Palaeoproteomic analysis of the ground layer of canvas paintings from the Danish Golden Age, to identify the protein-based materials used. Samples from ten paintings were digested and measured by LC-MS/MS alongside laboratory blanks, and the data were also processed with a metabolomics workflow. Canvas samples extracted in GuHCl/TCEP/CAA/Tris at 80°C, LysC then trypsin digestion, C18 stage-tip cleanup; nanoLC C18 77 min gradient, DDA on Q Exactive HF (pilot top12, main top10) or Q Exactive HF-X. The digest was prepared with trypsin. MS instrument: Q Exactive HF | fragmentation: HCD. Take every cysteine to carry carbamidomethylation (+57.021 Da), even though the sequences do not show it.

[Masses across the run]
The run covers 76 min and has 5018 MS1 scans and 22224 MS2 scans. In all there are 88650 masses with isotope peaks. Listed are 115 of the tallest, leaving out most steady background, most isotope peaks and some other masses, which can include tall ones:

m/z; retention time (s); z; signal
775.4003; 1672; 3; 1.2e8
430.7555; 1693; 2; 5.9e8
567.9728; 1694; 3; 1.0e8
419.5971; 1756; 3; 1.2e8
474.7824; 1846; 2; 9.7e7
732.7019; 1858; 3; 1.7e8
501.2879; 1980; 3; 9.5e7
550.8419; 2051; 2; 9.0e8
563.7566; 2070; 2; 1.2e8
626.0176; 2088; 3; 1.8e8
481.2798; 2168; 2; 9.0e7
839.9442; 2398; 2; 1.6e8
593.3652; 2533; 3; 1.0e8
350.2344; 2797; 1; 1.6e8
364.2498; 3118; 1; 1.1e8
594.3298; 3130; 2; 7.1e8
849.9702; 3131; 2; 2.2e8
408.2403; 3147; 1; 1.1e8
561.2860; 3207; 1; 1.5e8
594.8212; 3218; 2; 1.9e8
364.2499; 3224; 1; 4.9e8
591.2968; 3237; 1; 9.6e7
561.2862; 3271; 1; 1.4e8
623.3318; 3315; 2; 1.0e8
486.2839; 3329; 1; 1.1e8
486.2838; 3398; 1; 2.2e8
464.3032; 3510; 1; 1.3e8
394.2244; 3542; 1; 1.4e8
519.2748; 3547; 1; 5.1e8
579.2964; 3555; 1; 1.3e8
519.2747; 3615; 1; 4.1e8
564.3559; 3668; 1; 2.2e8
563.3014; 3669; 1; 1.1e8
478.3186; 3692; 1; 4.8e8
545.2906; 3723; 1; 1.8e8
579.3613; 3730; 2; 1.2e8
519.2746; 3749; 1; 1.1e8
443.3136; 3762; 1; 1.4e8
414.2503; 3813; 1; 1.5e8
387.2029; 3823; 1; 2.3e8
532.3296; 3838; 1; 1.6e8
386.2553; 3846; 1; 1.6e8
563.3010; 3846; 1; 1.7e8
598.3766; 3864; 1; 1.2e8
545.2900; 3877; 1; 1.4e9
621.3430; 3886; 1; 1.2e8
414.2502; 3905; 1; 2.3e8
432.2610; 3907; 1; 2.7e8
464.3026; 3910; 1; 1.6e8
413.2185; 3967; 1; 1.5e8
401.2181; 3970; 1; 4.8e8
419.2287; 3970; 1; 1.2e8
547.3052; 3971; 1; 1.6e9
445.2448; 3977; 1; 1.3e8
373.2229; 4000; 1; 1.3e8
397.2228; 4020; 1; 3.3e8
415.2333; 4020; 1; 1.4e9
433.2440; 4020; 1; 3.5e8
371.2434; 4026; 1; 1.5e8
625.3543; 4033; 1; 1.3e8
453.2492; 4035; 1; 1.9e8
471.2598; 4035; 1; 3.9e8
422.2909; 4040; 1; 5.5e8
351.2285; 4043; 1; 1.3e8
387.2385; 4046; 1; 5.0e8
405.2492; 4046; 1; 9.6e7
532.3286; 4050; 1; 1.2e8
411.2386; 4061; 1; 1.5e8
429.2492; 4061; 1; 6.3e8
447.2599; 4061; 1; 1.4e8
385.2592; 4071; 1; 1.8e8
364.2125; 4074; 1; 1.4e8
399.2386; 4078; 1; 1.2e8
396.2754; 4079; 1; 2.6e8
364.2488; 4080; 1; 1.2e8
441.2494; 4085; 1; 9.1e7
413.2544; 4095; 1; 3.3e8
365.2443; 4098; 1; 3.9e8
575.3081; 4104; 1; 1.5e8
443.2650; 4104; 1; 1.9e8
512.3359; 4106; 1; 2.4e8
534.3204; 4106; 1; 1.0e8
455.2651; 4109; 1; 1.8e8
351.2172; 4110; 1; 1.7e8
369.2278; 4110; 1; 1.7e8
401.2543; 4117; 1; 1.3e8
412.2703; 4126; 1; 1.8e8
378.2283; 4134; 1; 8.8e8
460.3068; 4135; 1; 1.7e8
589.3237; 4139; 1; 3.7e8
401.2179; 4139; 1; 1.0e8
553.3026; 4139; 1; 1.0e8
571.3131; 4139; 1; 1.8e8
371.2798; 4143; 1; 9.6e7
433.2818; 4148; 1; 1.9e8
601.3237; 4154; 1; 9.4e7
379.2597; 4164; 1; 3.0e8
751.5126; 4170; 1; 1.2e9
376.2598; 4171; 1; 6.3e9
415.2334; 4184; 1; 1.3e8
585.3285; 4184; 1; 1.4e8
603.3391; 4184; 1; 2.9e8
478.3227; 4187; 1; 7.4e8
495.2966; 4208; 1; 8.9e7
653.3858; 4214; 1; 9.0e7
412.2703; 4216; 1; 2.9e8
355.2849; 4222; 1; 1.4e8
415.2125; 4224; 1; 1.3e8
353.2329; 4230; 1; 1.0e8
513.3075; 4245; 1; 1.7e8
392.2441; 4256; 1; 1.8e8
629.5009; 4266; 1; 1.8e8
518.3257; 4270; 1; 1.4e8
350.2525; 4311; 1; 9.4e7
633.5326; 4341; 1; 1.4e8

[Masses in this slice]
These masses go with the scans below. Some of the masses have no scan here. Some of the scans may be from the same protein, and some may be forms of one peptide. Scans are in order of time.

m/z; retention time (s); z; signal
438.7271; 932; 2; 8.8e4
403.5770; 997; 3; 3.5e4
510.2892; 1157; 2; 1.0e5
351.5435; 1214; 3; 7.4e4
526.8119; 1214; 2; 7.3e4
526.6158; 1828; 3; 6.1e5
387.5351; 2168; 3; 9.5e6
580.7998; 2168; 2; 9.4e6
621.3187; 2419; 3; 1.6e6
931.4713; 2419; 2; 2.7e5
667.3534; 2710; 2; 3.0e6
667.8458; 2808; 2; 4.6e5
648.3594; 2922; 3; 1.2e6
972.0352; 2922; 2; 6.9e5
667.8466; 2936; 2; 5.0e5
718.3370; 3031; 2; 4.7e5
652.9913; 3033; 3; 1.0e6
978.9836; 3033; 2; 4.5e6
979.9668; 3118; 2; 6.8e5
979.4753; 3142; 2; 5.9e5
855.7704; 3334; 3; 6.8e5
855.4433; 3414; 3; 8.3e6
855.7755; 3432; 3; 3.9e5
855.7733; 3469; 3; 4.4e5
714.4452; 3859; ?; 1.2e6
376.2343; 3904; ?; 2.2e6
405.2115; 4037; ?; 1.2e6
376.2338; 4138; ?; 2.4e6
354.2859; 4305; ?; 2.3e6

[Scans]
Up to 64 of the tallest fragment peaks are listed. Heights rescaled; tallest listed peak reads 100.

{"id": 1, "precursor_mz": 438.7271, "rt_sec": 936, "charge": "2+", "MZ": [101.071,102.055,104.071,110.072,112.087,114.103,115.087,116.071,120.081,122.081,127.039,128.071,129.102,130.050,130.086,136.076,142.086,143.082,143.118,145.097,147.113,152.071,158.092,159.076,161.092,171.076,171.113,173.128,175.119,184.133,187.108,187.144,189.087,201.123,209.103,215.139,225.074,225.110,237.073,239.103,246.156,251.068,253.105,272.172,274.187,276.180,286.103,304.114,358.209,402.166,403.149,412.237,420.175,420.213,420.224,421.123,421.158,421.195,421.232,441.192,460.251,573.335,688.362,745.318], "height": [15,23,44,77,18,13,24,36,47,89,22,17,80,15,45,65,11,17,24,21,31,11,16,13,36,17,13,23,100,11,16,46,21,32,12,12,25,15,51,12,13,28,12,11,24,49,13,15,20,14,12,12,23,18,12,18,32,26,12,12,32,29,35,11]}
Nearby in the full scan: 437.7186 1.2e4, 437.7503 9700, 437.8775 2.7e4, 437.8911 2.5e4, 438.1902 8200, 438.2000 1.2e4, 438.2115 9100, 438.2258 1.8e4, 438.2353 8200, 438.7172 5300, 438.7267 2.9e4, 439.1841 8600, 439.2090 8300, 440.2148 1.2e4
Fragment annotation:
- y1, 175.119
- a2, 161.092
- y6, 688.362
- y4, 460.251
- y5, 573.335
- y2, 274.187
- imm. E, 102.055
- b2, 189.087
- imm. R-17, 112.087
- b2-18, 171.076
- y1-17, 158.092
- b3, 304.114
- b3-18, 286.103
Peptide: TSDLGEVR
Confidence: high, 98%
Alternatives: none in contention

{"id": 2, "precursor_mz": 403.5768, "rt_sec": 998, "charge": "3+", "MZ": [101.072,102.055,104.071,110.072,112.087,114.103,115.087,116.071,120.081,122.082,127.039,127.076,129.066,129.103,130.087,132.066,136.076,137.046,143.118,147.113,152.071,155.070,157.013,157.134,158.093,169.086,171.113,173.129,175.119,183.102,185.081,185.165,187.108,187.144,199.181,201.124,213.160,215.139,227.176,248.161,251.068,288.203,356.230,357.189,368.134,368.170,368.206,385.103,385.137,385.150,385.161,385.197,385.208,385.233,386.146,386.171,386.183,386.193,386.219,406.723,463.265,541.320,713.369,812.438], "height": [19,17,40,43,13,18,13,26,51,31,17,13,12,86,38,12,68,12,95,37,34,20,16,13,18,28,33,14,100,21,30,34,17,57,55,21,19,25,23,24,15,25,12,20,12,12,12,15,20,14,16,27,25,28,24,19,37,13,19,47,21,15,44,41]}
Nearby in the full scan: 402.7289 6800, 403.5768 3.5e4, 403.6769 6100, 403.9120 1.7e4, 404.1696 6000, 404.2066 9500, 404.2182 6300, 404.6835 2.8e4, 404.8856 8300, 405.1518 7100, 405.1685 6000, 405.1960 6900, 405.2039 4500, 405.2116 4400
Fragment annotation:
- y1, 175.119
- a2, 143.118
- y7^2+, 406.723
- y6, 713.369
- imm. H, 110.072
- y7, 812.438
- b2, 171.113
- internal IVGD, 385.208
- y8^2+, 463.265
- y6^2+, 357.189
- y1-17, 158.093
- y4, 541.320
- imm. R-17, 112.087
Peptide: AVIIVGDTHKR
Confidence: fairly high, 85%
Alternatives: none in contention

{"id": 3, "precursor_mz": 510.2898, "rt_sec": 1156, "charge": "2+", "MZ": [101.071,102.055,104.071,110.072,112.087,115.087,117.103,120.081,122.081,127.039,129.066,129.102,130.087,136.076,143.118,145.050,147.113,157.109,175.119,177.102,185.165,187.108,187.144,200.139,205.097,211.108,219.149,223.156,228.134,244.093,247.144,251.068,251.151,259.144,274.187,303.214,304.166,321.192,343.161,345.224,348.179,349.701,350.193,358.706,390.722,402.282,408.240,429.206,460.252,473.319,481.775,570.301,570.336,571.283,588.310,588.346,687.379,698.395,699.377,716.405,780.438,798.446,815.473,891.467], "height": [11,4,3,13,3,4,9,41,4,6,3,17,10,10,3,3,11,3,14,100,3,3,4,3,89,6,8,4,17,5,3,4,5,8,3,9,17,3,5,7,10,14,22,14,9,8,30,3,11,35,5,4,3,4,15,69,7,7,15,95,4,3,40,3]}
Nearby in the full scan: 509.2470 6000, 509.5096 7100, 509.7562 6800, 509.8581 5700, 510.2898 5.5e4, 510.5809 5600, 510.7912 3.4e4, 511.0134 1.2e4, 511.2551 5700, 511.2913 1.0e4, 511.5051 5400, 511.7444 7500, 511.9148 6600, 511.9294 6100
Fragment annotation:
- a2, 177.102
- y6, 716.405
- b2, 205.097
- y5, 588.346
- imm. F, 120.081
- y7, 815.473
- y4, 473.319
- y7^2+, 408.240
- y6-17^2+, 350.193
- internal VQ, 228.134
- y1-18, 129.102
- b3, 304.166
- y6-17, 699.377
- y6-18^2+, 349.701
- y6^2+, 358.706
- imm. Q, 101.071
- y1, 147.113
- y1-17, 130.087
- y2, 303.214
- internal FV-28, 219.149
- y3, 402.282
- y6-18, 698.395
- internal VQD, 343.161
- y8^2+, 481.775
- internal QD, 244.093
- y7-17, 798.446
- internal FV, 247.144
- imm. R-17, 112.087
- internal VQ-28, 200.139
- y5-18, 570.336
Peptide: GFVQDAVRK
Confidence: high, 99%
Alternatives: none in contention

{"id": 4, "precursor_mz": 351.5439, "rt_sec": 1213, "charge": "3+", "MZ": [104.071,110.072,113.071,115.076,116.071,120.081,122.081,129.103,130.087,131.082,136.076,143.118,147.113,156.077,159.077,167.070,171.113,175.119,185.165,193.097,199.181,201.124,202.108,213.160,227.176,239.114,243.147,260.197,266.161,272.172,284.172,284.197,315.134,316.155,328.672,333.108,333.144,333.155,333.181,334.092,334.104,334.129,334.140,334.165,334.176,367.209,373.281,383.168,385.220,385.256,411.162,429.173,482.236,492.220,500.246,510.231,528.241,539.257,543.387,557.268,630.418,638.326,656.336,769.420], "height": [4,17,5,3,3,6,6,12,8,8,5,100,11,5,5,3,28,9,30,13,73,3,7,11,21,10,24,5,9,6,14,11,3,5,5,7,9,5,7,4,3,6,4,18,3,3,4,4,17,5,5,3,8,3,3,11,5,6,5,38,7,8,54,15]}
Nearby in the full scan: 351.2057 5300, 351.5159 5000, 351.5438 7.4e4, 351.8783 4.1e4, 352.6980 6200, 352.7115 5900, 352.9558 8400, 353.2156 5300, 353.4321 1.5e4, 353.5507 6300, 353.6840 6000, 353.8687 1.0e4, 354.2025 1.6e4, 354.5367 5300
Against scan 2, this peptide measures about 156.10 Da lighter. Recurring here: scan 2's b2. Shifted by that mass, divided by the ion's charge: scan 2's y4 to 385.220 (y3 here), y6 to 557.268 (y5 here), y7 to 656.336 (y6 here), y7^2+ to 328.672 (y6^2+ here).
Fragment annotation:
- a2, 143.118
- internal II-28, 199.181
- y6, 656.336
- y5, 557.268
- internal VI-28, 185.165
- b2, 171.113
- internal II, 227.176
- y3, 385.220
- imm. H, 110.072
- y7, 769.420
- y2, 284.172
- y1-18, 129.103
- b3, 284.197
- internal VI, 213.160
- y1, 147.113
- internal TH, 239.114
- y2-18, 266.161
- y1-17, 130.087
- y6-18, 638.326
- y4-18, 482.236
- y5-18, 539.257
- internal GDTH, 411.162
- y6^2+, 328.672
- y4, 500.246
- y3-18, 367.209
Peptide: AVIIVGDTHK
Confidence: high, 99%
Alternatives: none in contention

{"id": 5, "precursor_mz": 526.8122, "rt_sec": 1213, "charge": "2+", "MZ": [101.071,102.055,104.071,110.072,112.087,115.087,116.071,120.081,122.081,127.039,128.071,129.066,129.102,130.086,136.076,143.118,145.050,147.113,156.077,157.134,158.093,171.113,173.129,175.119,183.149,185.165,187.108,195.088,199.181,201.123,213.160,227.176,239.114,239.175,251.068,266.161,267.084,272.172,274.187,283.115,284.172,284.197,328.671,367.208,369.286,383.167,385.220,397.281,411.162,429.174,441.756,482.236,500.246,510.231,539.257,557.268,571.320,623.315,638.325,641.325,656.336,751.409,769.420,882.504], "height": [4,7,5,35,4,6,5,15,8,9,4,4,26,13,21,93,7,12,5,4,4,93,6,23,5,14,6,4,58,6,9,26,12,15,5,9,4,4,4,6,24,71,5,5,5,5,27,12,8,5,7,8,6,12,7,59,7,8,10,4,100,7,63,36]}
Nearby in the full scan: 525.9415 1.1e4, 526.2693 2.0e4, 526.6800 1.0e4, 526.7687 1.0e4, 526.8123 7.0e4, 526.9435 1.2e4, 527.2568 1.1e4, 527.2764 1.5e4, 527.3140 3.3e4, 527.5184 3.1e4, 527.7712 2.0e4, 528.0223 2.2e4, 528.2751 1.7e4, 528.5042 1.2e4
Same neutral mass as scan 4, at another charge and at about the same time. Shared peaks include that scan's y1, y2, y3, y4, y5, y6, y6^2+ and y7.
Fragment annotation:
- y6, 656.336
- a2, 143.118
- b2, 171.113
- b3, 284.197
- y7, 769.420
- y5, 557.268
- internal II-28, 199.181
- y8, 882.504
- imm. H, 110.072
- y3, 385.220
- internal II, 227.176
- y1-18, 129.102
- y2, 284.172
- internal VI-28, 185.165
- y1-17, 130.086
- b4, 397.281
- internal TH, 239.114
- y1, 147.113
- y6-18, 638.325
- internal VI, 213.160
- y2-18, 266.161
- internal GDTH, 411.162
- y4-18, 482.236
- y5-18, 539.257
- y8^2+, 441.756
- y7-18, 751.409
- y4, 500.246
- y6^2+, 328.671
- y3-18, 367.208
- a4, 369.286
Peptide: AVIIVGDTHK
Confidence: high, 99%
Alternatives: none in contention

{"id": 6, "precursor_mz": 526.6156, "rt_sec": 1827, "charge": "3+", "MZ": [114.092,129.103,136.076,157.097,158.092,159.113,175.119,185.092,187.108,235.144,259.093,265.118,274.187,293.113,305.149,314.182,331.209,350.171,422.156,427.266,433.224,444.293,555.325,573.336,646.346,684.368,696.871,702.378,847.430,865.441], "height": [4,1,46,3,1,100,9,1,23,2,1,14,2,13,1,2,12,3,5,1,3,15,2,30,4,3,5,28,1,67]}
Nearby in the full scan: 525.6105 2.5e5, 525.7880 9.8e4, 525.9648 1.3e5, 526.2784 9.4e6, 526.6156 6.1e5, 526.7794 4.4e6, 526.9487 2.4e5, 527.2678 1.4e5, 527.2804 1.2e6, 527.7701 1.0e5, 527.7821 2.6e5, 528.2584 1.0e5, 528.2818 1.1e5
Fragment annotation:
- imm. Y, 136.076
- y1, 175.119
- y12^2+, 696.871
- y11^2+, 646.346
- a2, 157.097
- b2, 185.092
- y1-17, 158.092
Peptide: SPTGNYLNAITNRR picked at isotope +1
Confidence: low, 60%
Alternatives: none in contention

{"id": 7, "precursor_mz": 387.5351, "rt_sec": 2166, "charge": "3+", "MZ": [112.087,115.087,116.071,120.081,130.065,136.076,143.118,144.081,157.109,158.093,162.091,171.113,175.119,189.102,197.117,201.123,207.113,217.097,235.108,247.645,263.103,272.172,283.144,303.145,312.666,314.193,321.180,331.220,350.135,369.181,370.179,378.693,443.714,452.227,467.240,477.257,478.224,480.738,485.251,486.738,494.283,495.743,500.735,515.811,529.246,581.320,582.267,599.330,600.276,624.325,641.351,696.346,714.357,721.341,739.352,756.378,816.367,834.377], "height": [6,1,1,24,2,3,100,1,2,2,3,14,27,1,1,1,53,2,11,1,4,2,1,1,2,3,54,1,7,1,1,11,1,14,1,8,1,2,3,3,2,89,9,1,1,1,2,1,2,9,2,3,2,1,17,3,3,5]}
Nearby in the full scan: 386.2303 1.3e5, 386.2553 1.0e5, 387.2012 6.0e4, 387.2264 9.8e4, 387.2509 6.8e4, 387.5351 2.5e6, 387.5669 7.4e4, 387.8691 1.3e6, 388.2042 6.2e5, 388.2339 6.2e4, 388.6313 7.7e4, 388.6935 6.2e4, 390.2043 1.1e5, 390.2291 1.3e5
Fragment annotation:
- a2, 143.118
- y7^2+, 495.743
- y4^2+, 321.180
- internal SF-28, 207.113
- y1, 175.119
- imm. F, 120.081
- y5-17, 739.352
- y6^2+, 452.227
- b2, 171.113
- internal SF, 235.108
- y5^2+, 378.693
- y4-17, 624.325
- y3-17, 477.257
- internal SFD, 350.135
- imm. R-17, 112.087
- internal FD, 263.103
- imm. Y, 136.076
- y5, 756.378
- y7-18^2+, 486.738
- y2-17, 314.193
- y4-17^2+, 312.666
- y4, 641.351
- internal SF-18, 217.097
- y3, 494.283
- y1-17, 158.093
- y1-18, 157.109
- internal DFYR, 582.267
- y5-17^2+, 370.179
- y6-17^2+, 443.714
- y3^2+, 247.645
- internal LS, 201.123
- internal FYR, 467.240
- y2, 331.220
Peptide: GLSFDFYRR
Confidence: high, 99%
Alternatives: none in contention

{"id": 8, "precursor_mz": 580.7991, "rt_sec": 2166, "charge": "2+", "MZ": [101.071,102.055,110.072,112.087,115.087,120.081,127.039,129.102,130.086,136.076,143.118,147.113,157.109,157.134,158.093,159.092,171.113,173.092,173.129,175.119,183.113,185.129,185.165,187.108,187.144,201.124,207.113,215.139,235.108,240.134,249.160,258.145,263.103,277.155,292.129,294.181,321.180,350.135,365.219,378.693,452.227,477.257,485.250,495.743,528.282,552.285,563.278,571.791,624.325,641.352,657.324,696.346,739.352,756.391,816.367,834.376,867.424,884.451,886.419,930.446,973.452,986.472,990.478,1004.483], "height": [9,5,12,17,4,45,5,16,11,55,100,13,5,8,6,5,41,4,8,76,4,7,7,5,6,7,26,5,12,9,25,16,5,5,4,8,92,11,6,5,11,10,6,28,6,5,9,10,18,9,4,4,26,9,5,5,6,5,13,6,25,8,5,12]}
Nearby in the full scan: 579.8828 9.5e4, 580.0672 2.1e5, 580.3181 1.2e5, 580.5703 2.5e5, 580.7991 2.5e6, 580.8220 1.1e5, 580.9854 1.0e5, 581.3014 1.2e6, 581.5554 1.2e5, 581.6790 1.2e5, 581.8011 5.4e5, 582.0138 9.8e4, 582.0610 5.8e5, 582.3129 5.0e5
Same neutral mass as scan 7, in a different charge state and at about the same time. Recurring here: that scan's b2, y1, y4, y4^2+, y5^2+, y6^2+ and y7^2+.
Fragment annotation:
- a2, 143.118
- y4^2+, 321.180
- y1, 175.119
- imm. Y, 136.076
- imm. F, 120.081
- b2, 171.113
- y7^2+, 495.743
- y5-17, 739.352
- internal SF-28, 207.113
- y7-17, 973.452
- y4-17, 624.325
- imm. R-17, 112.087
- b3, 258.145
- y6-17, 886.419
- internal SF, 235.108
- y6^2+, 452.227
- internal SFD, 350.135
- y3-17, 477.257
- parent-18^2+, 571.791
- b3-18, 240.134
- y4, 641.352
- internal LS-28, 173.129
- b8, 986.472
- internal LS, 201.124
- y1-17, 158.093
- y5^2+, 378.693
- y8^2+, 552.285
- y7, 990.478
- internal FD, 263.103
- y1-18, 157.109
- internal LS-18, 183.113
Peptide: GLSFDFYRR
Confidence: high, 99%
Alternatives: none in contention

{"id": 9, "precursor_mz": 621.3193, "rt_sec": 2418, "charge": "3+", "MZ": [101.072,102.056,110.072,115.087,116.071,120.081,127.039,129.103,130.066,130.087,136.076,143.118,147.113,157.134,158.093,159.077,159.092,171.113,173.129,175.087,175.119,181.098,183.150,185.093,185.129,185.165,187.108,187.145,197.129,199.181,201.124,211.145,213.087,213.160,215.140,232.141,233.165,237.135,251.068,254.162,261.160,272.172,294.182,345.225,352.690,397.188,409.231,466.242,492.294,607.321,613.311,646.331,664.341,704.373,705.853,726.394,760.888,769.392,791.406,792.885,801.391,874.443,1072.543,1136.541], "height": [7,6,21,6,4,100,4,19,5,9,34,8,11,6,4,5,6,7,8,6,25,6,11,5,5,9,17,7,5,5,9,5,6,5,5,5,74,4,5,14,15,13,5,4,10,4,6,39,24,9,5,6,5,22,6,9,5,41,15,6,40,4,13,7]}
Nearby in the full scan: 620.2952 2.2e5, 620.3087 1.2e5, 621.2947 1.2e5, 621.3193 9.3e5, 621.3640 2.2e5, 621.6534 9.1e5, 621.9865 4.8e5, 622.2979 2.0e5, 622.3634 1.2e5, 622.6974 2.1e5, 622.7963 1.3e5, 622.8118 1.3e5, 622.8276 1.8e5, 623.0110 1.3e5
Fragment annotation:
- imm. F, 120.081
- a2, 233.165
- y14-64^2+, 769.392
- y14^2+, 801.391
- internal PRPD, 466.242
- y1, 175.119
- y4, 492.294
- y6, 704.373
- b2, 261.160
- y7, 791.406
- internal PR, 254.162
- y10-64, 1072.543
- y6^2+, 352.690
- y5, 607.321
- b6, 726.394
- internal LG-28, 143.118
- internal LG, 171.113
- y10, 1136.541
- y14-17^2+, 792.885
- internal PD, 213.087
- internal SP, 185.093
- internal PRPDPT, 664.341
- y2, 232.141
- y1-17, 158.093
- y3, 345.225
- y8-64, 874.443
Peptide: LFPRPDPTM(ox)SPDFLGR
Confidence: high, 99%
Alternatives: none in contention

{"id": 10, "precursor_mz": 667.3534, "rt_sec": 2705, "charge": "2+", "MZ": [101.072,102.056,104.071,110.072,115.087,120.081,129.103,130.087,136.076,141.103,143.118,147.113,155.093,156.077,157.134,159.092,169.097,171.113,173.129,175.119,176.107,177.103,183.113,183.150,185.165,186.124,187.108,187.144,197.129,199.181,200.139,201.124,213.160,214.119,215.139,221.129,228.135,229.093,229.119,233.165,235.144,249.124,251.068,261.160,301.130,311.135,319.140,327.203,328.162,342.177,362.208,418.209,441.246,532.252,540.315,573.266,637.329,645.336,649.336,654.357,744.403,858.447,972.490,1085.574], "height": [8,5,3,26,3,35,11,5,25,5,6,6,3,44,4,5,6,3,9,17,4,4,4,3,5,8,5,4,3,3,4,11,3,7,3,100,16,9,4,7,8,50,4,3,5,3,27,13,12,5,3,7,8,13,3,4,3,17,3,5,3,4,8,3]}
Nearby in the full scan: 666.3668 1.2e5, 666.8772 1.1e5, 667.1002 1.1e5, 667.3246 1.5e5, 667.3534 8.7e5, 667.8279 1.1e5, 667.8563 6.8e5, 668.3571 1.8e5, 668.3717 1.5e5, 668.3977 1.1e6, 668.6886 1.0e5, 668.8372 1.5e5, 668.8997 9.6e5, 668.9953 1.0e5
Fragment annotation:
- a2, 221.129
- b2, 249.124
- y1, 156.077
- imm. F, 120.081
- y2, 319.140
- imm. H, 110.072
- imm. Y, 136.076
- y5, 645.336
- internal IN, 228.135
- y4, 532.252
- internal NVI, 327.203
- internal NNV, 328.162
- internal NN, 229.093
- internal INNV, 441.246
- internal NV-28, 186.124
- y8, 972.490
- internal FI-28, 233.165
- internal NV, 214.119
- y3, 418.209
- internal INN, 342.177
- y2-18, 301.130
- internal VI-28, 185.165
- y7, 858.447
- internal IN-28, 200.139
- b5-17, 573.266
- y6, 744.403
- internal VI, 213.160
- y9, 1085.574
- b3, 362.208
- internal FI, 261.160
Peptide: TFINNVINVYH
Confidence: high, 99%
Alternatives: none in contention

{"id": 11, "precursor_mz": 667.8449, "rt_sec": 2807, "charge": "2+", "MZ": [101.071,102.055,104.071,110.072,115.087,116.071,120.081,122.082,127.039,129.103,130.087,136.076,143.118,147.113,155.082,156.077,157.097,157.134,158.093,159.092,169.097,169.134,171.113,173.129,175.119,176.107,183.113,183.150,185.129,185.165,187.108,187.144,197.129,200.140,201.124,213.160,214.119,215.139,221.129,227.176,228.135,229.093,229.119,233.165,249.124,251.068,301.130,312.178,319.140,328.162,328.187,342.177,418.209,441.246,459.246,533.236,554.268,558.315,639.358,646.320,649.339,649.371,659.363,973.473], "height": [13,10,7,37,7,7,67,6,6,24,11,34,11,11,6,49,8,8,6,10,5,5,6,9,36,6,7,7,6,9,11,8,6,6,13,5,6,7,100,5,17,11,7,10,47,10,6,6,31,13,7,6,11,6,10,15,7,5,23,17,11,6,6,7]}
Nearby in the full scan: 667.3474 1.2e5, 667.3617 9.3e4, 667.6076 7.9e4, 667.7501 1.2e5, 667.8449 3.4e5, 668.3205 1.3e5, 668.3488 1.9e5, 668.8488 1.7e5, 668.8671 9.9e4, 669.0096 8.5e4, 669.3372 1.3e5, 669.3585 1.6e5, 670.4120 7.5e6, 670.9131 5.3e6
Compared with scan 10, this peptide measures about 0.98 Da heavier. The peaks in common include that scan's b2, y1, y2 and y3. Moved by the same mass: that scan's y4 to 533.236, y5 to 646.320, y8 to 973.473.
Fragment annotation:
- a2, 221.129
- imm. F, 120.081
- y1, 156.077
- b2, 249.124
- imm. H, 110.072
- imm. Y, 136.076
- y2, 319.140
- internal IN, 228.135
- y5, 646.320
- y4, 533.236
- internal IN(deam)-28, 201.124
- internal NNV, 328.162
- internal NN, 229.093
- y3, 418.209
- internal VI-28, 185.165
- y8, 973.473
- internal VIN(deam), 328.187
- internal IN(deam), 229.119
- y2-18, 301.130
- internal NV, 214.119
- internal INNV, 441.246
- internal IN-28, 200.140
- internal INN, 342.177
- internal VI, 213.160
Peptide: TFINNVIN(deam)VYH
Confidence: high, 99%
Alternatives: none in contention

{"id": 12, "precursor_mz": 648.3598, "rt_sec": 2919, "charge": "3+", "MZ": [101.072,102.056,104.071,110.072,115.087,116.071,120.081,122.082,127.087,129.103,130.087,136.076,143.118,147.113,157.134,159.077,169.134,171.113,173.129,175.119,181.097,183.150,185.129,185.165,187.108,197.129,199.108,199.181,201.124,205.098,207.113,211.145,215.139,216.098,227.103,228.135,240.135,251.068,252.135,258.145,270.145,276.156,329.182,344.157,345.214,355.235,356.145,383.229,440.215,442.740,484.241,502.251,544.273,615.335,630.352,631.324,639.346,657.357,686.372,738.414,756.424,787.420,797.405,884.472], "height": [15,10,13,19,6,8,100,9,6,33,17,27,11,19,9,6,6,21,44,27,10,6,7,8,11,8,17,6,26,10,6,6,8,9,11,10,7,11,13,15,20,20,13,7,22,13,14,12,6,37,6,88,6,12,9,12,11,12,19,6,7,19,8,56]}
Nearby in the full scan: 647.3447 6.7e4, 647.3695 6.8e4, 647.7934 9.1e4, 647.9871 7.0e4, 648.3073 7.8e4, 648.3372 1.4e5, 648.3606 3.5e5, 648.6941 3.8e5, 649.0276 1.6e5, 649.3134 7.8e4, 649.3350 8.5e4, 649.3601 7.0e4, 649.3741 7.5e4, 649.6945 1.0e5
Fragment annotation:
- imm. F, 120.081
- y4, 502.251
- y8, 884.472
- a2, 173.129
- y8^2+, 442.740
- y1-18, 129.103
- b2, 201.124
- internal PT-28, 171.113
- y2, 276.156
- internal PTA, 270.145
- y1, 147.113
- y6, 686.372
- y7, 787.420
- internal PT, 199.108
- y1-17, 130.087
- imm. Q, 101.072
- y2-18, 258.145
- internal PEE, 356.145
- internal PTA-18, 252.135
- b3, 329.182
- b6, 657.357
- internal PTAL, 383.229
- y5, 615.335
- b6-18, 639.346
- internal PE, 227.103
- internal VQ, 228.135
- internal FG, 205.098
- imm. E, 102.056
- internal PT-18, 181.097
- internal AL-28, 157.134
- internal QS, 216.098
- internal VP, 197.129
- internal AL, 185.129
- internal QSQ, 344.157
- b7, 756.424
- internal LP, 211.145
- internal LP-28, 183.150
- b7-18, 738.414
- y4-18, 484.241
- internal VP-28, 169.134
- b5, 544.273
Peptide: TVQSQLVFGVPTALPEEK
Confidence: high, 99%
Alternatives: none in contention

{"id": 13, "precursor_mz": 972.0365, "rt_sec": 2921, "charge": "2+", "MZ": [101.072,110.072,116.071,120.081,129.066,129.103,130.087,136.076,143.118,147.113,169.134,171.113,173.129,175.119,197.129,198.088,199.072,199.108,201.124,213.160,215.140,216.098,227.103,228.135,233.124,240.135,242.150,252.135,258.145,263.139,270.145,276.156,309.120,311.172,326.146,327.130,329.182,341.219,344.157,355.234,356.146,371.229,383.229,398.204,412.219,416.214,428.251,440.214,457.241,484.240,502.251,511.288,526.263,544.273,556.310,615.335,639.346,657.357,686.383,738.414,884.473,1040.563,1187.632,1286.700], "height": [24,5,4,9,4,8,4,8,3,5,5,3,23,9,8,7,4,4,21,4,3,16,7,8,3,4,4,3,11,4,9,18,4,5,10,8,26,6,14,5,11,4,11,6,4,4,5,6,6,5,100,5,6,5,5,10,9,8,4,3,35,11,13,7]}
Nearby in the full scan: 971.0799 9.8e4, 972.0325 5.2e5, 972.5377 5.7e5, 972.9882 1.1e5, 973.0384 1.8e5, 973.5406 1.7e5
The same neutral mass as scan 12, at another charge and at about the same time. Shared peaks include scan 12's b3, b5, b6, y1, y2, y4, y5 and y8.
Fragment annotation:
- y4, 502.251
- y8, 884.473
- b3, 329.182
- imm. Q, 101.072
- a2, 173.129
- b2, 201.124
- y2, 276.156
- internal QS, 216.098
- internal QSQ, 344.157
- y11, 1187.632
- y2-18, 258.145
- internal PEE, 356.146
- y10, 1040.563
- internal PTAL, 383.229
- y5, 615.335
- internal QSQ-18, 326.146
- internal PTA, 270.145
- imm. F, 120.081
- b6-18, 639.346
- b6, 657.357
- internal VP, 197.129
- y1-18, 129.103
- internal VQ, 228.135
- internal PE, 227.103
- internal QS-18, 198.088
- y12, 1286.700
- internal QSQL, 457.241
- internal QLV, 341.219
- b5-18, 526.263
- b4-18, 398.204
- y1, 147.113
- b3-18, 311.172
- internal SQLV, 428.251
- y4-18, 484.240
- internal VP-28, 169.134
- b5, 544.273
- internal PT, 199.108
- internal QL, 242.150
- b4, 416.214
- internal LV, 213.160
- y1-17, 130.087
- internal PTA-18, 252.135
- internal PT-28, 171.113
- b7-18, 738.414
Peptide: TVQSQLVFGVPTALPEEK
Confidence: high, 99%
Alternatives: none in contention

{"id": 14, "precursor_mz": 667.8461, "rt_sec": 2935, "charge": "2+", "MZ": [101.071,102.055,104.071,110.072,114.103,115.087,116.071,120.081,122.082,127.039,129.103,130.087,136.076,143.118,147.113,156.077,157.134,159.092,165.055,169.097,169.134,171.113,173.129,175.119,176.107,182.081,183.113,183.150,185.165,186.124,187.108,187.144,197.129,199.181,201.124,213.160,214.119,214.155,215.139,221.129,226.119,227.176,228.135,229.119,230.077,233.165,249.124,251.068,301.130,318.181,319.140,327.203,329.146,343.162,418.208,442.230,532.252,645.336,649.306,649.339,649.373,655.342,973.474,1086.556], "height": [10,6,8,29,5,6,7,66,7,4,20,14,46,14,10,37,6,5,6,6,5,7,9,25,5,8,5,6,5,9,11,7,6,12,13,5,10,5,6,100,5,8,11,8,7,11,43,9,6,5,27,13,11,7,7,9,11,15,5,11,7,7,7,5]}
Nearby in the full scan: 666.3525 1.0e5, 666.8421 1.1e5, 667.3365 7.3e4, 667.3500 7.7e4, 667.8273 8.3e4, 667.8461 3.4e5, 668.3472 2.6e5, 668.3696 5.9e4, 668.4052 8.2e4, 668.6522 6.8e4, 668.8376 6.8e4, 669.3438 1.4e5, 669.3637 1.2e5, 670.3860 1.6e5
The same precursor as scan 11, but 2 min later. A modification may sit on another residue here, which would move the fragments between the two sites. The peaks in common include that scan's b2, y1, y2, y3 and y8.
Fragment annotation:
- a2, 221.129
- imm. F, 120.081
- imm. Y, 136.076
- b2, 249.124
- y1, 156.077
- imm. H, 110.072
- y2, 319.140
- y5, 645.336
- internal IN(deam)-28, 201.124
- internal NVI, 327.203
- y4, 532.252
- internal N(deam)NV, 329.146
- internal IN, 228.135
- internal NV, 214.119
- internal NV-28, 186.124
- internal IN(deam)NV, 442.230
- internal IN(deam), 229.119
- internal N(deam)N, 230.077
- y8, 973.474
- internal IN(deam)N, 343.162
- y3, 418.208
- y2-18, 301.130
- internal VI-28, 185.165
- y9, 1086.556
- internal VI, 213.160
Peptide: TFIN(deam)NVINVYH
Confidence: low, 55%
Alternatives: TFINN(deam)VINVYH (low, 45%)
Positional isomers that this scan does not fully resolve.

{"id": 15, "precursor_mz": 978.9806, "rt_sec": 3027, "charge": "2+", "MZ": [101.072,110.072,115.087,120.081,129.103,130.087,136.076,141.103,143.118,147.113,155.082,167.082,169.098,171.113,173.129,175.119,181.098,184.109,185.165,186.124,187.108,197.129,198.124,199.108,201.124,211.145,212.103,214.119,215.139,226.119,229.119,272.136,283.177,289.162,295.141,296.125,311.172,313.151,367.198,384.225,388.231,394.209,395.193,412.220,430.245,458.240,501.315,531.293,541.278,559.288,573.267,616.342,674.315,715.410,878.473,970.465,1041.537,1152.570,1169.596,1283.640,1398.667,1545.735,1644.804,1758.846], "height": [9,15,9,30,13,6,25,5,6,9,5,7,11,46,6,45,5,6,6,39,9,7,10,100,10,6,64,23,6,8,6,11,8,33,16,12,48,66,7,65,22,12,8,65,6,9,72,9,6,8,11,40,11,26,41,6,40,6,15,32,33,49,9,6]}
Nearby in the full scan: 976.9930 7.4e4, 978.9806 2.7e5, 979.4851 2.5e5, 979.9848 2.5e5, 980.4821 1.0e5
Fragment annotation:
- b2, 199.108
- y4, 501.315
- b3, 313.151
- b4, 412.220
- a4, 384.225
- internal PN, 212.103
- y12, 1545.735
- internal PNV, 311.172
- a2, 171.113
- y1, 175.119
- y7, 878.473
- y5, 616.342
- y8, 1041.537
- internal NV-28, 186.124
- y2, 289.162
- y11, 1398.667
- y10, 1283.640
- imm. F, 120.081
- y6, 715.410
- imm. Y, 136.076
- internal NV, 214.119
- y3, 388.231
- b3-18, 295.141
- y9, 1169.596
- b4-18, 394.209
- b3-17, 296.125
- y2-17, 272.136
- internal PNVFD, 573.267
- b6, 674.315
- internal DL-28, 201.124
- imm. Q, 101.072
- y13, 1644.804
- internal PNVF, 458.240
- a5, 531.293
- b5, 559.288
- b4-17, 395.193
- internal PN-28, 184.109
- internal DL, 229.119
- y14, 1758.846
- b5-18, 541.278
- parent-17^2+, 970.465
- y9-17, 1152.570
- b2-18, 181.098
Peptide: TPNVFDNQYYVDLVNR
Confidence: high, 99%
Alternatives: none in contention

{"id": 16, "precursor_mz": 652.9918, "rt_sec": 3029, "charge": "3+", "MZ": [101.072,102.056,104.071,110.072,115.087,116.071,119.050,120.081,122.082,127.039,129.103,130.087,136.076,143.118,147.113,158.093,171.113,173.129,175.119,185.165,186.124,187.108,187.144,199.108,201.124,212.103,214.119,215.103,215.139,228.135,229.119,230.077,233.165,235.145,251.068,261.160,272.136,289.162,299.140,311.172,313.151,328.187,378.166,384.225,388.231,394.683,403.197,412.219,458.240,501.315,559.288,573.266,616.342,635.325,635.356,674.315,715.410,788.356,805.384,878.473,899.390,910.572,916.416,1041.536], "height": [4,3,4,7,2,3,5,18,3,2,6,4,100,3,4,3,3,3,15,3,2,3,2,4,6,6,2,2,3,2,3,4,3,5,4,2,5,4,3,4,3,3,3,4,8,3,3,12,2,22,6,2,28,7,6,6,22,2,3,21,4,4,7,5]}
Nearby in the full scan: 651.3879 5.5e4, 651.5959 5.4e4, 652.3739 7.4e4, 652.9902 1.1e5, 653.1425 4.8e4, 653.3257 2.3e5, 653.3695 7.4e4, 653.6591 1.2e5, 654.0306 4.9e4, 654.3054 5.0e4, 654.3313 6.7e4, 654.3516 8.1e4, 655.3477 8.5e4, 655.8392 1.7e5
Same neutral mass as scan 15, at another charge and at about the same time. The peaks in common include that scan's y1, y2, y3, y4, y5, y6, y7 and y8.
Fragment annotation:
- imm. Y, 136.076
- y5, 616.342
- y6, 715.410
- y4, 501.315
- y7, 878.473
- imm. F, 120.081
- y1, 175.119
- b4, 412.219
- y3, 388.231
- b8, 916.416
- b6, 674.315
- internal DL-28, 201.124
- b5, 559.288
- internal PN, 212.103
- y2-17, 272.136
- y8, 1041.536
- imm. Q, 101.072
- b2, 199.108
- internal PNV, 311.172
- b8-17, 899.390
- internal DN, 230.077
- a4, 384.225
- y2, 289.162
- internal VD-28, 187.108
- internal YVD, 378.166
- internal DL, 229.119
- internal VDL, 328.187
- a2, 171.113
- b3, 313.151
- y1-17, 158.093
- internal NV-28, 186.124
- internal PNVFD, 573.266
- internal NV, 214.119
- b7, 788.356
- internal PNVF, 458.240
- internal VD, 215.103
Peptide: TPNVFDNQYYVDLVNR
Confidence: high, 99%
Alternatives: none in contention

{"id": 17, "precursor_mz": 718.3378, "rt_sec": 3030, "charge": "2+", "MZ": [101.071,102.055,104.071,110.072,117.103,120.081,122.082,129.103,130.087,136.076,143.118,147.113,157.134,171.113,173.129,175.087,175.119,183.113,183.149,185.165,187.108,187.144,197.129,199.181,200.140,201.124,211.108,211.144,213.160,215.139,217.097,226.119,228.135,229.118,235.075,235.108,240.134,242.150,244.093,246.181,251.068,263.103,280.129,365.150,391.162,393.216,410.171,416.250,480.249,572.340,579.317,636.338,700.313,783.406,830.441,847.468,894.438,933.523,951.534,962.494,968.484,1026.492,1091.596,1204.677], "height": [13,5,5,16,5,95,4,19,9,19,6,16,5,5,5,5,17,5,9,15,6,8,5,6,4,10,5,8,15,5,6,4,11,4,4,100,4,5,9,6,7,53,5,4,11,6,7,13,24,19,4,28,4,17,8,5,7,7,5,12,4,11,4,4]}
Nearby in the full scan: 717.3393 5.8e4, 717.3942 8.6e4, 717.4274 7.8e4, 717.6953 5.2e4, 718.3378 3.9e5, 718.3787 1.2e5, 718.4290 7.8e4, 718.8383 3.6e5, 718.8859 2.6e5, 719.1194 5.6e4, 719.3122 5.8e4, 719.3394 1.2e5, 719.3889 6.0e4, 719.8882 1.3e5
Fragment annotation:
- a2, 235.108
- imm. F, 120.081
- b2, 263.103
- y6, 636.338
- y4, 480.249
- y6-64, 572.340
- y1-18, 129.103
- y7, 783.406
- y1, 147.113
- imm. Q, 101.071
- y4-64, 416.250
- y9-64, 962.494
- internal FDQ, 391.162
- y9, 1026.492
- y1-17, 130.087
- internal DQ, 244.093
- b3, 410.171
- y8-17, 894.438
- internal VS, 187.108
- y3, 393.216
- y2, 246.181
- y8-64, 847.468
- internal SM(ox), 235.075
- y5, 579.317
Peptide: DFFDQFGVSM(ox)VK
Confidence: high, 99%
Alternatives: none in contention

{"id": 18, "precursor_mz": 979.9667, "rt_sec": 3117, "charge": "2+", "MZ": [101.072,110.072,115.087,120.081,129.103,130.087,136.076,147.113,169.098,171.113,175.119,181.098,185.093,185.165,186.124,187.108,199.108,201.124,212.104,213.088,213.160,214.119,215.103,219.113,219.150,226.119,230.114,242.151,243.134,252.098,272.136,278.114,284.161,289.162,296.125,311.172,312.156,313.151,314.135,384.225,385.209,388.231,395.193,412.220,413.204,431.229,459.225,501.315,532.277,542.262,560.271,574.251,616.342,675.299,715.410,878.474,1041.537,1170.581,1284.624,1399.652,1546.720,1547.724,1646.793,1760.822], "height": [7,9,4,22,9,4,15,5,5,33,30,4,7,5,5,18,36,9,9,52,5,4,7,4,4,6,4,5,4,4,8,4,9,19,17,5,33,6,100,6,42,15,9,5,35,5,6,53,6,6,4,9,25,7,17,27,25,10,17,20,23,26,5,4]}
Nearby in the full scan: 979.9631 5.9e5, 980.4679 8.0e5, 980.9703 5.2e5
Against scan 16, the neutral mass is about 1.97 Da heavier. Recurring here: that scan's y1, y2, y3, y4, y5, y6, y7 and y8.
Fragment annotation:
- b3, 314.135
- y4, 501.315
- internal PN(deam), 213.088
- a4, 385.209
- b2, 199.108
- b4, 413.204
- internal PN(deam)V, 312.156
- a2, 171.113
- y1, 175.119
- y7, 878.474
- y12 isotope, 1547.724
- y8, 1041.537
- y5, 616.342
- y12, 1546.720
- imm. F, 120.081
- y11, 1399.652
- y2, 289.162
- internal N(deam)V-28, 187.108
- y10, 1284.624
- y6, 715.410
- b3-18, 296.125
- y3, 388.231
- imm. Y, 136.076
- y9, 1170.581
- internal PN(deam)VFD, 574.251
- b4-18, 395.193
- y2-17, 272.136
- internal N(deam)V, 215.103
- b6, 675.299
- internal PN(deam)-28, 185.093
- a5, 532.277
- internal PN(deam)VF, 459.225
- b5-18, 542.262
- internal VN-28, 186.124
- internal LV, 213.160
- internal LV-28, 185.165
- y14, 1760.822
- b2-18, 181.098
- internal VN, 214.119
- b5, 560.271
Peptide: TPN(deam)VFDNQ(deam)YYVDLVNR
Confidence: fairly high, 95%
Alternatives: none in contention

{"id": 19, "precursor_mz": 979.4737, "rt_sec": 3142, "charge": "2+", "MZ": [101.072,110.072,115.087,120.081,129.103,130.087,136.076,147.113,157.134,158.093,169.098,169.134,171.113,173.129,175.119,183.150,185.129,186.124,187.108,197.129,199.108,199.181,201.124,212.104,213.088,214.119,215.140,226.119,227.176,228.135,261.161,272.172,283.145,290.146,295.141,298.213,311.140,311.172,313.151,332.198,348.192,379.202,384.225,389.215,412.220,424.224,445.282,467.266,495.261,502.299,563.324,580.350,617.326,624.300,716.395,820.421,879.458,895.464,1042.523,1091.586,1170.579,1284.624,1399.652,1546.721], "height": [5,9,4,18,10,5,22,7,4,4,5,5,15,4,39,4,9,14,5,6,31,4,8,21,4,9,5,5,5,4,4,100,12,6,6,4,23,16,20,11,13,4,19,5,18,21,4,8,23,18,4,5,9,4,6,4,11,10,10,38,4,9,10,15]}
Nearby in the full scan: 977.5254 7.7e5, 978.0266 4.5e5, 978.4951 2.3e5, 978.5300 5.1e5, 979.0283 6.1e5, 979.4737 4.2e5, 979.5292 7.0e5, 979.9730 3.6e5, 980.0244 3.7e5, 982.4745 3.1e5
Compared with scan 18, the neutral mass is about 0.99 Da lighter. The peaks in common include that scan's b2, y1, y9, y10, y11 and y12. Shifted by that mass: scan 18's b3 to 313.151, b4 to 412.220.
Fragment annotation:
- y1, 175.119
- b2, 199.108
- imm. Y, 136.076
- b3, 313.151
- a4, 384.225
- y4, 502.299
- b4, 412.220
- imm. F, 120.081
- internal PNV, 311.172
- a2, 171.113
- y12, 1546.721
- y7, 879.458
- y8, 1042.523
- y11, 1399.652
- y10, 1284.624
- y5, 617.326
- y6, 716.395
- b3-18, 295.141
- y2, 290.146
- imm. Q, 101.072
- y3, 389.215
- y9, 1170.579
- y1-17, 158.093
Peptide: TPNVFDNQYYVDLVN(deam)R
Confidence: high, 99%
Alternatives: none in contention

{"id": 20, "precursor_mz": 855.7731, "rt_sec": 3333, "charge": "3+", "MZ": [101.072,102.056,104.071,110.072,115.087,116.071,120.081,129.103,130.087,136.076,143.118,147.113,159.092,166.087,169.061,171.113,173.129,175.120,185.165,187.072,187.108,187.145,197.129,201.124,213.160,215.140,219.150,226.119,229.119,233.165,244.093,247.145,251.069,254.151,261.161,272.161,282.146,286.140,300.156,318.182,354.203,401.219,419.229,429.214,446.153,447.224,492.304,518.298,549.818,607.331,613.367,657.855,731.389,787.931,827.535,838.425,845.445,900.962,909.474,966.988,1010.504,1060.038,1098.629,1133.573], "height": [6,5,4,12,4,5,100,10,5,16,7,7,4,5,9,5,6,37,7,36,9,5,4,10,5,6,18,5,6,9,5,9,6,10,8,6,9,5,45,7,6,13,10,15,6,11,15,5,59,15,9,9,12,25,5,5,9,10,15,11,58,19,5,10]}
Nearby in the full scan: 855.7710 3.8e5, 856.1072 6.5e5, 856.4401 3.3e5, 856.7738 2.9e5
Fragment annotation:
- imm. F, 120.081
- y9^2+, 549.818
- y17^2+, 1010.504
- b3, 300.156
- y1, 175.120
- b2, 187.072
- y13^2+, 787.931
- y18^2+, 1060.038
- internal FV-28, 219.150
- y10^2+, 607.331
- b4-18, 429.214
- y15^2+, 909.474
- y8^2+, 492.304
- y12^2+, 731.389
- b4, 447.224
- y16^2+, 966.988
- a4, 419.229
- y19^2+, 1133.573
- internal DL-28, 201.124
- y15-17^2+, 900.962
- y14^2+, 845.445
- b2-18, 169.061
- y11^2+, 657.855
- internal VS, 187.108
- b3-18, 282.146
- internal FV, 247.145
- internal LF-28, 233.165
- y5, 613.367
- internal LF, 261.161
- internal GLF, 318.182
- internal GL-28, 143.118
- internal IV-28, 185.165
- a3, 272.161
- internal IT, 215.140
- internal DL, 229.119
- internal SDQD, 446.153
- imm. Q, 101.072
- internal DQ, 244.093
- a1, 102.056
- internal GL, 171.113
- internal IT-28, 187.145
- internal IV, 213.160
- y9, 1098.629
- internal IT-18, 197.129
Peptide: EGLFVSDQDLFTN(deam)DITRPIVER
Confidence: high, 99%
Alternatives: none in contention

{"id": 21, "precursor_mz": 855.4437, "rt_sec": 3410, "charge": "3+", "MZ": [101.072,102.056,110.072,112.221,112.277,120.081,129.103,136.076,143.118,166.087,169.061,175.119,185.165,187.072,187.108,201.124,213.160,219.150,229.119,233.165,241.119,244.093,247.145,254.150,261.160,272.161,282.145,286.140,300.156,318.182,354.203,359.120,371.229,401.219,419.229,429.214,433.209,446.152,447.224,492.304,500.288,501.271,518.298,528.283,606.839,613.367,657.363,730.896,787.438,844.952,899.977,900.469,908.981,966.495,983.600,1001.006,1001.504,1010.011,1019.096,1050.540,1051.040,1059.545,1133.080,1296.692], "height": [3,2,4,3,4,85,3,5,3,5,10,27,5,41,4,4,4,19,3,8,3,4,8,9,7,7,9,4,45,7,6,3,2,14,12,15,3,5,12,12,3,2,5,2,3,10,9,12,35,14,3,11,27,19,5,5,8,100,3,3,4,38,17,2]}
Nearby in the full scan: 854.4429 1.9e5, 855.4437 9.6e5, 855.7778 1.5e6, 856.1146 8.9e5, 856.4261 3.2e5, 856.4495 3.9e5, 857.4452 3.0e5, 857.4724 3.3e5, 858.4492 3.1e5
Compared with scan 20, this peptide measures about 0.99 Da lighter. Shared peaks include that scan's b2, b3, b4, y1, y5 and y8^2+. Shifted by that mass, divided by the ion's charge: scan 20's y10^2+ to 606.839, y11^2+ to 657.363, y12^2+ to 730.896, y13^2+ to 787.438, y14^2+ to 844.952.
Fragment annotation:
- y17^2+, 1010.011
- imm. F, 120.081
- b3, 300.156
- b2, 187.072
- y18^2+, 1059.545
- y13^2+, 787.438
- y1, 175.119
- y15^2+, 908.981
- internal FV-28, 219.150
- y16^2+, 966.495
- y19^2+, 1133.080
- b4-18, 429.214
- y14^2+, 844.952
- b4, 447.224
- y8^2+, 492.304
- a4, 419.229
- y12^2+, 730.896
- y15-17^2+, 900.469
- b2-18, 169.061
- y5, 613.367
- b3-18, 282.145
- y11^2+, 657.363
- internal FV, 247.145
- y17-17^2+, 1001.504
- internal LF-28, 233.165
- internal GLF, 318.182
- internal LF, 261.160
- a3, 272.161
- y17-18^2+, 1001.006
- y8, 983.600
- internal IV-28, 185.165
- internal SDQD, 446.152
- internal VS, 187.108
- y18-17^2+, 1051.040
- internal DQ, 244.093
- internal IV, 213.160
- internal DL-28, 201.124
- internal DL, 229.119
- y18-18^2+, 1050.540
- y15-18^2+, 899.977
- internal DQD, 359.120
- y10^2+, 606.839
- imm. Q, 101.072
- a1, 102.056
- b5-18, 528.283
- y11-17, 1296.692
Peptide: EGLFVSDQDLFTNDITRPIVER
Confidence: high, 99%
Alternatives: none in contention

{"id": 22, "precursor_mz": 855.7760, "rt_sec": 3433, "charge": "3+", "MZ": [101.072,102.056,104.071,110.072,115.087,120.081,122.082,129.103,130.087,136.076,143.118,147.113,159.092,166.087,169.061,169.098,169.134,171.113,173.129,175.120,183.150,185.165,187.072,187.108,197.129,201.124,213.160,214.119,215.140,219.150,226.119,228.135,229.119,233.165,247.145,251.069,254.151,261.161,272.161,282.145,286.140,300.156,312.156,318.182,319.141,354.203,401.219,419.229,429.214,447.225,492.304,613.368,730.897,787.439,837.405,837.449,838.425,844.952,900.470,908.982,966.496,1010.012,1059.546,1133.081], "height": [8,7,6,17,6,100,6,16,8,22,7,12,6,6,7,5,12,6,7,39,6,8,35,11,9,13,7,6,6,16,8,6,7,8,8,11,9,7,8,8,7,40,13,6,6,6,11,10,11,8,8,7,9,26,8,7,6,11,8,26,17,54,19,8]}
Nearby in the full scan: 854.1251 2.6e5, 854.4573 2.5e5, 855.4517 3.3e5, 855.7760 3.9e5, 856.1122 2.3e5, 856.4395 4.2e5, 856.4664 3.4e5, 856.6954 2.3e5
Fragment annotation:
- imm. F, 120.081
- y17^2+, 1010.012
- b3, 300.156
- y1, 175.120
- b2, 187.072
- y13^2+, 787.439
- y15^2+, 908.982
- y18^2+, 1059.546
- y16^2+, 966.496
- internal FV-28, 219.150
- internal DL-28, 201.124
- internal VS, 187.108
- b4-18, 429.214
- y14^2+, 844.952
- a4, 419.229
- internal IT-18, 197.129
- y12^2+, 730.897
- internal LF-28, 233.165
- y8^2+, 492.304
- b4, 447.225
- imm. Q, 101.072
- internal IV-28, 185.165
- y15-17^2+, 900.470
- b3-18, 282.145
- internal FV, 247.145
- y19^2+, 1133.081
- a3, 272.161
- y5, 613.368
- internal GL-28, 143.118
- b2-18, 169.061
- internal LF, 261.161
- internal IV, 213.160
- a1, 102.056
- internal DL, 229.119
- internal IT, 215.140
- internal GLF, 318.182
- internal GL, 171.113
- internal VS-18, 169.098
Peptide: EGLFVSDQDLFTNDITRPIVER picked at isotope +1
Confidence: high, 99%
Alternatives: none in contention

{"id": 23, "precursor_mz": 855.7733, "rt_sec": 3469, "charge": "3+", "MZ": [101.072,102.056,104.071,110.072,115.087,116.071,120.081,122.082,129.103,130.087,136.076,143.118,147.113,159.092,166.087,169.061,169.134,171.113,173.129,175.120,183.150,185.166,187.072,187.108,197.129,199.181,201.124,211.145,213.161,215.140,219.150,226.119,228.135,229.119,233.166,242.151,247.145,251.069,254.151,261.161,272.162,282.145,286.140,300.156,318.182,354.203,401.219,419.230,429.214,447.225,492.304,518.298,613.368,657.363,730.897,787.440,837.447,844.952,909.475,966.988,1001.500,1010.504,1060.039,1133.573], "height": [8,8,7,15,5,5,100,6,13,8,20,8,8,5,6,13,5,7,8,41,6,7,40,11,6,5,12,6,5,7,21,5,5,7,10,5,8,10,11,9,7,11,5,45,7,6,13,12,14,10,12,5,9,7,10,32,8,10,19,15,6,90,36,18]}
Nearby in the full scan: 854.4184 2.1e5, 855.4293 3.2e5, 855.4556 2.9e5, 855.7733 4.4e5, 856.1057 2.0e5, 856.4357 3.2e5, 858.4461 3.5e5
The same precursor as scan 20, but 2 min later. A modification may sit on another residue here, which would move the fragments between the two sites. Recurring here: that scan's y1, y5, y8^2+, y15^2+, y16^2+, y17^2+, y18^2+ and y19^2+.
Fragment annotation:
- imm. F, 120.081
- y17^2+, 1010.504
- b3, 300.156
- y1, 175.120
- b2, 187.072
- y18^2+, 1060.039
- y13^2+, 787.440
- internal FV-28, 219.150
- y15^2+, 909.475
- y19^2+, 1133.573
- y16^2+, 966.988
- b4-18, 429.214
- b2-18, 169.061
- y8^2+, 492.304
- a4, 419.230
- internal DL-28, 201.124
- b3-18, 282.145
- internal VS, 187.108
- b4, 447.225
- y14^2+, 844.952
- y12^2+, 730.897
- internal LF-28, 233.166
- y5, 613.368
- internal LF, 261.161
- internal GL-28, 143.118
- a1, 102.056
- internal FV, 247.145
- internal DL, 229.119
- a3, 272.162
- internal GLF, 318.182
- internal IT, 215.140
- y11^2+, 657.363
- internal GL, 171.113
- internal IV-28, 185.166
- internal IT-18, 197.129
- y17-18^2+, 1001.500
- internal PI-28, 183.150
- internal PI, 211.145
- internal IV, 213.161
Peptide: EGLFVSDQ(deam)DLFTNDITRPIVER
Confidence: high, 99%
Alternatives: none in contention

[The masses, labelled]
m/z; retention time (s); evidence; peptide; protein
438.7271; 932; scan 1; TSDLGEVR; a variant or close relative of Peroxidase (A0A9R1EG33)
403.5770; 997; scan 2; AVIIVGDTHKR; FRM2
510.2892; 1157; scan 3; GFVQDAVRK; a variant or close relative of Peroxidase (A0A9R1EG33)
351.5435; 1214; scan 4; AVIIVGDTHK; FRM2
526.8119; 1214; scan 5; AVIIVGDTHK; FRM2
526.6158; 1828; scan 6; SPTGNYLNAITNRR picked at isotope +1 (uncertain); FRM2, if the peptide is right
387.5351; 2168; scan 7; GLSFDFYRR; Peroxidase (A0A9R1EG33)
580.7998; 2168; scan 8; GLSFDFYRR; Peroxidase (A0A9R1EG33)
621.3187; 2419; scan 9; LFPRPDPTM(ox)SPDFLGR; a variant or close relative of Peroxidase (A0A9R1EG33)
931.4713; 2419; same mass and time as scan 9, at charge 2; LFPRPDPTM(ox)SPDFLGR; a variant or close relative of Peroxidase (A0A9R1EG33)
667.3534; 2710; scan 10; TFINNVINVYH; FRM2
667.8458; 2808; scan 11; TFINNVIN(deam)VYH; FRM2
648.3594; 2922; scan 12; TVQSQLVFGVPTALPEEK; FRM2
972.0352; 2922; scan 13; TVQSQLVFGVPTALPEEK; FRM2
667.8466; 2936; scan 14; TFIN(deam)NVINVYH (site uncertain); FRM2
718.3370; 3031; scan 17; DFFDQFGVSM(ox)VK; a variant or close relative of Peroxidase (A0A9R1EG33)
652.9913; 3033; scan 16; TPNVFDNQYYVDLVNR; a variant or close relative of Peroxidase (A0A9R1EG33)
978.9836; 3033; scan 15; TPNVFDNQYYVDLVNR; a variant or close relative of Peroxidase (A0A9R1EG33)
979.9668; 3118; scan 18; TPN(deam)VFDNQ(deam)YYVDLVNR; a variant or close relative of Peroxidase (A0A9R1EG33)
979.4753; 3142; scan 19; TPNVFDNQYYVDLVN(deam)R; a variant or close relative of Peroxidase (A0A9R1EG33)
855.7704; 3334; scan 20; EGLFVSDQDLFTN(deam)DITRPIVER; a variant or close relative of Peroxidase (A0A9R1EG33)
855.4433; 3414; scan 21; EGLFVSDQDLFTNDITRPIVER; a variant or close relative of Peroxidase (A0A9R1EG33)
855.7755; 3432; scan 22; EGLFVSDQDLFTNDITRPIVER picked at isotope +1; a variant or close relative of Peroxidase (A0A9R1EG33)
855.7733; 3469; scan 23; EGLFVSDQ(deam)DLFTNDITRPIVER; a variant or close relative of Peroxidase (A0A9R1EG33)
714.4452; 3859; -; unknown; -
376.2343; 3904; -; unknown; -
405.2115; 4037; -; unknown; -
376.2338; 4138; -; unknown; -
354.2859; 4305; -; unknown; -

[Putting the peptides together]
- Scans 1, 3, 7, 8, 9, 15, 16, 17, 18, 19, 20, 21, 22 and 23: 7 peptides of Peroxidase (CFC21_024119, A0A9R1EG33, Triticum aestivum) or of its close relatives.
- Scans 2, 4, 5, 10, 11, 12, 13 and 14: 4 peptides of nitroreductase FRM2 (FRM2, P37261, Saccharomyces cerevisiae). These scans cover residues 55-65 and 165-193 of its 193 residues. Scan 6 may belong here too.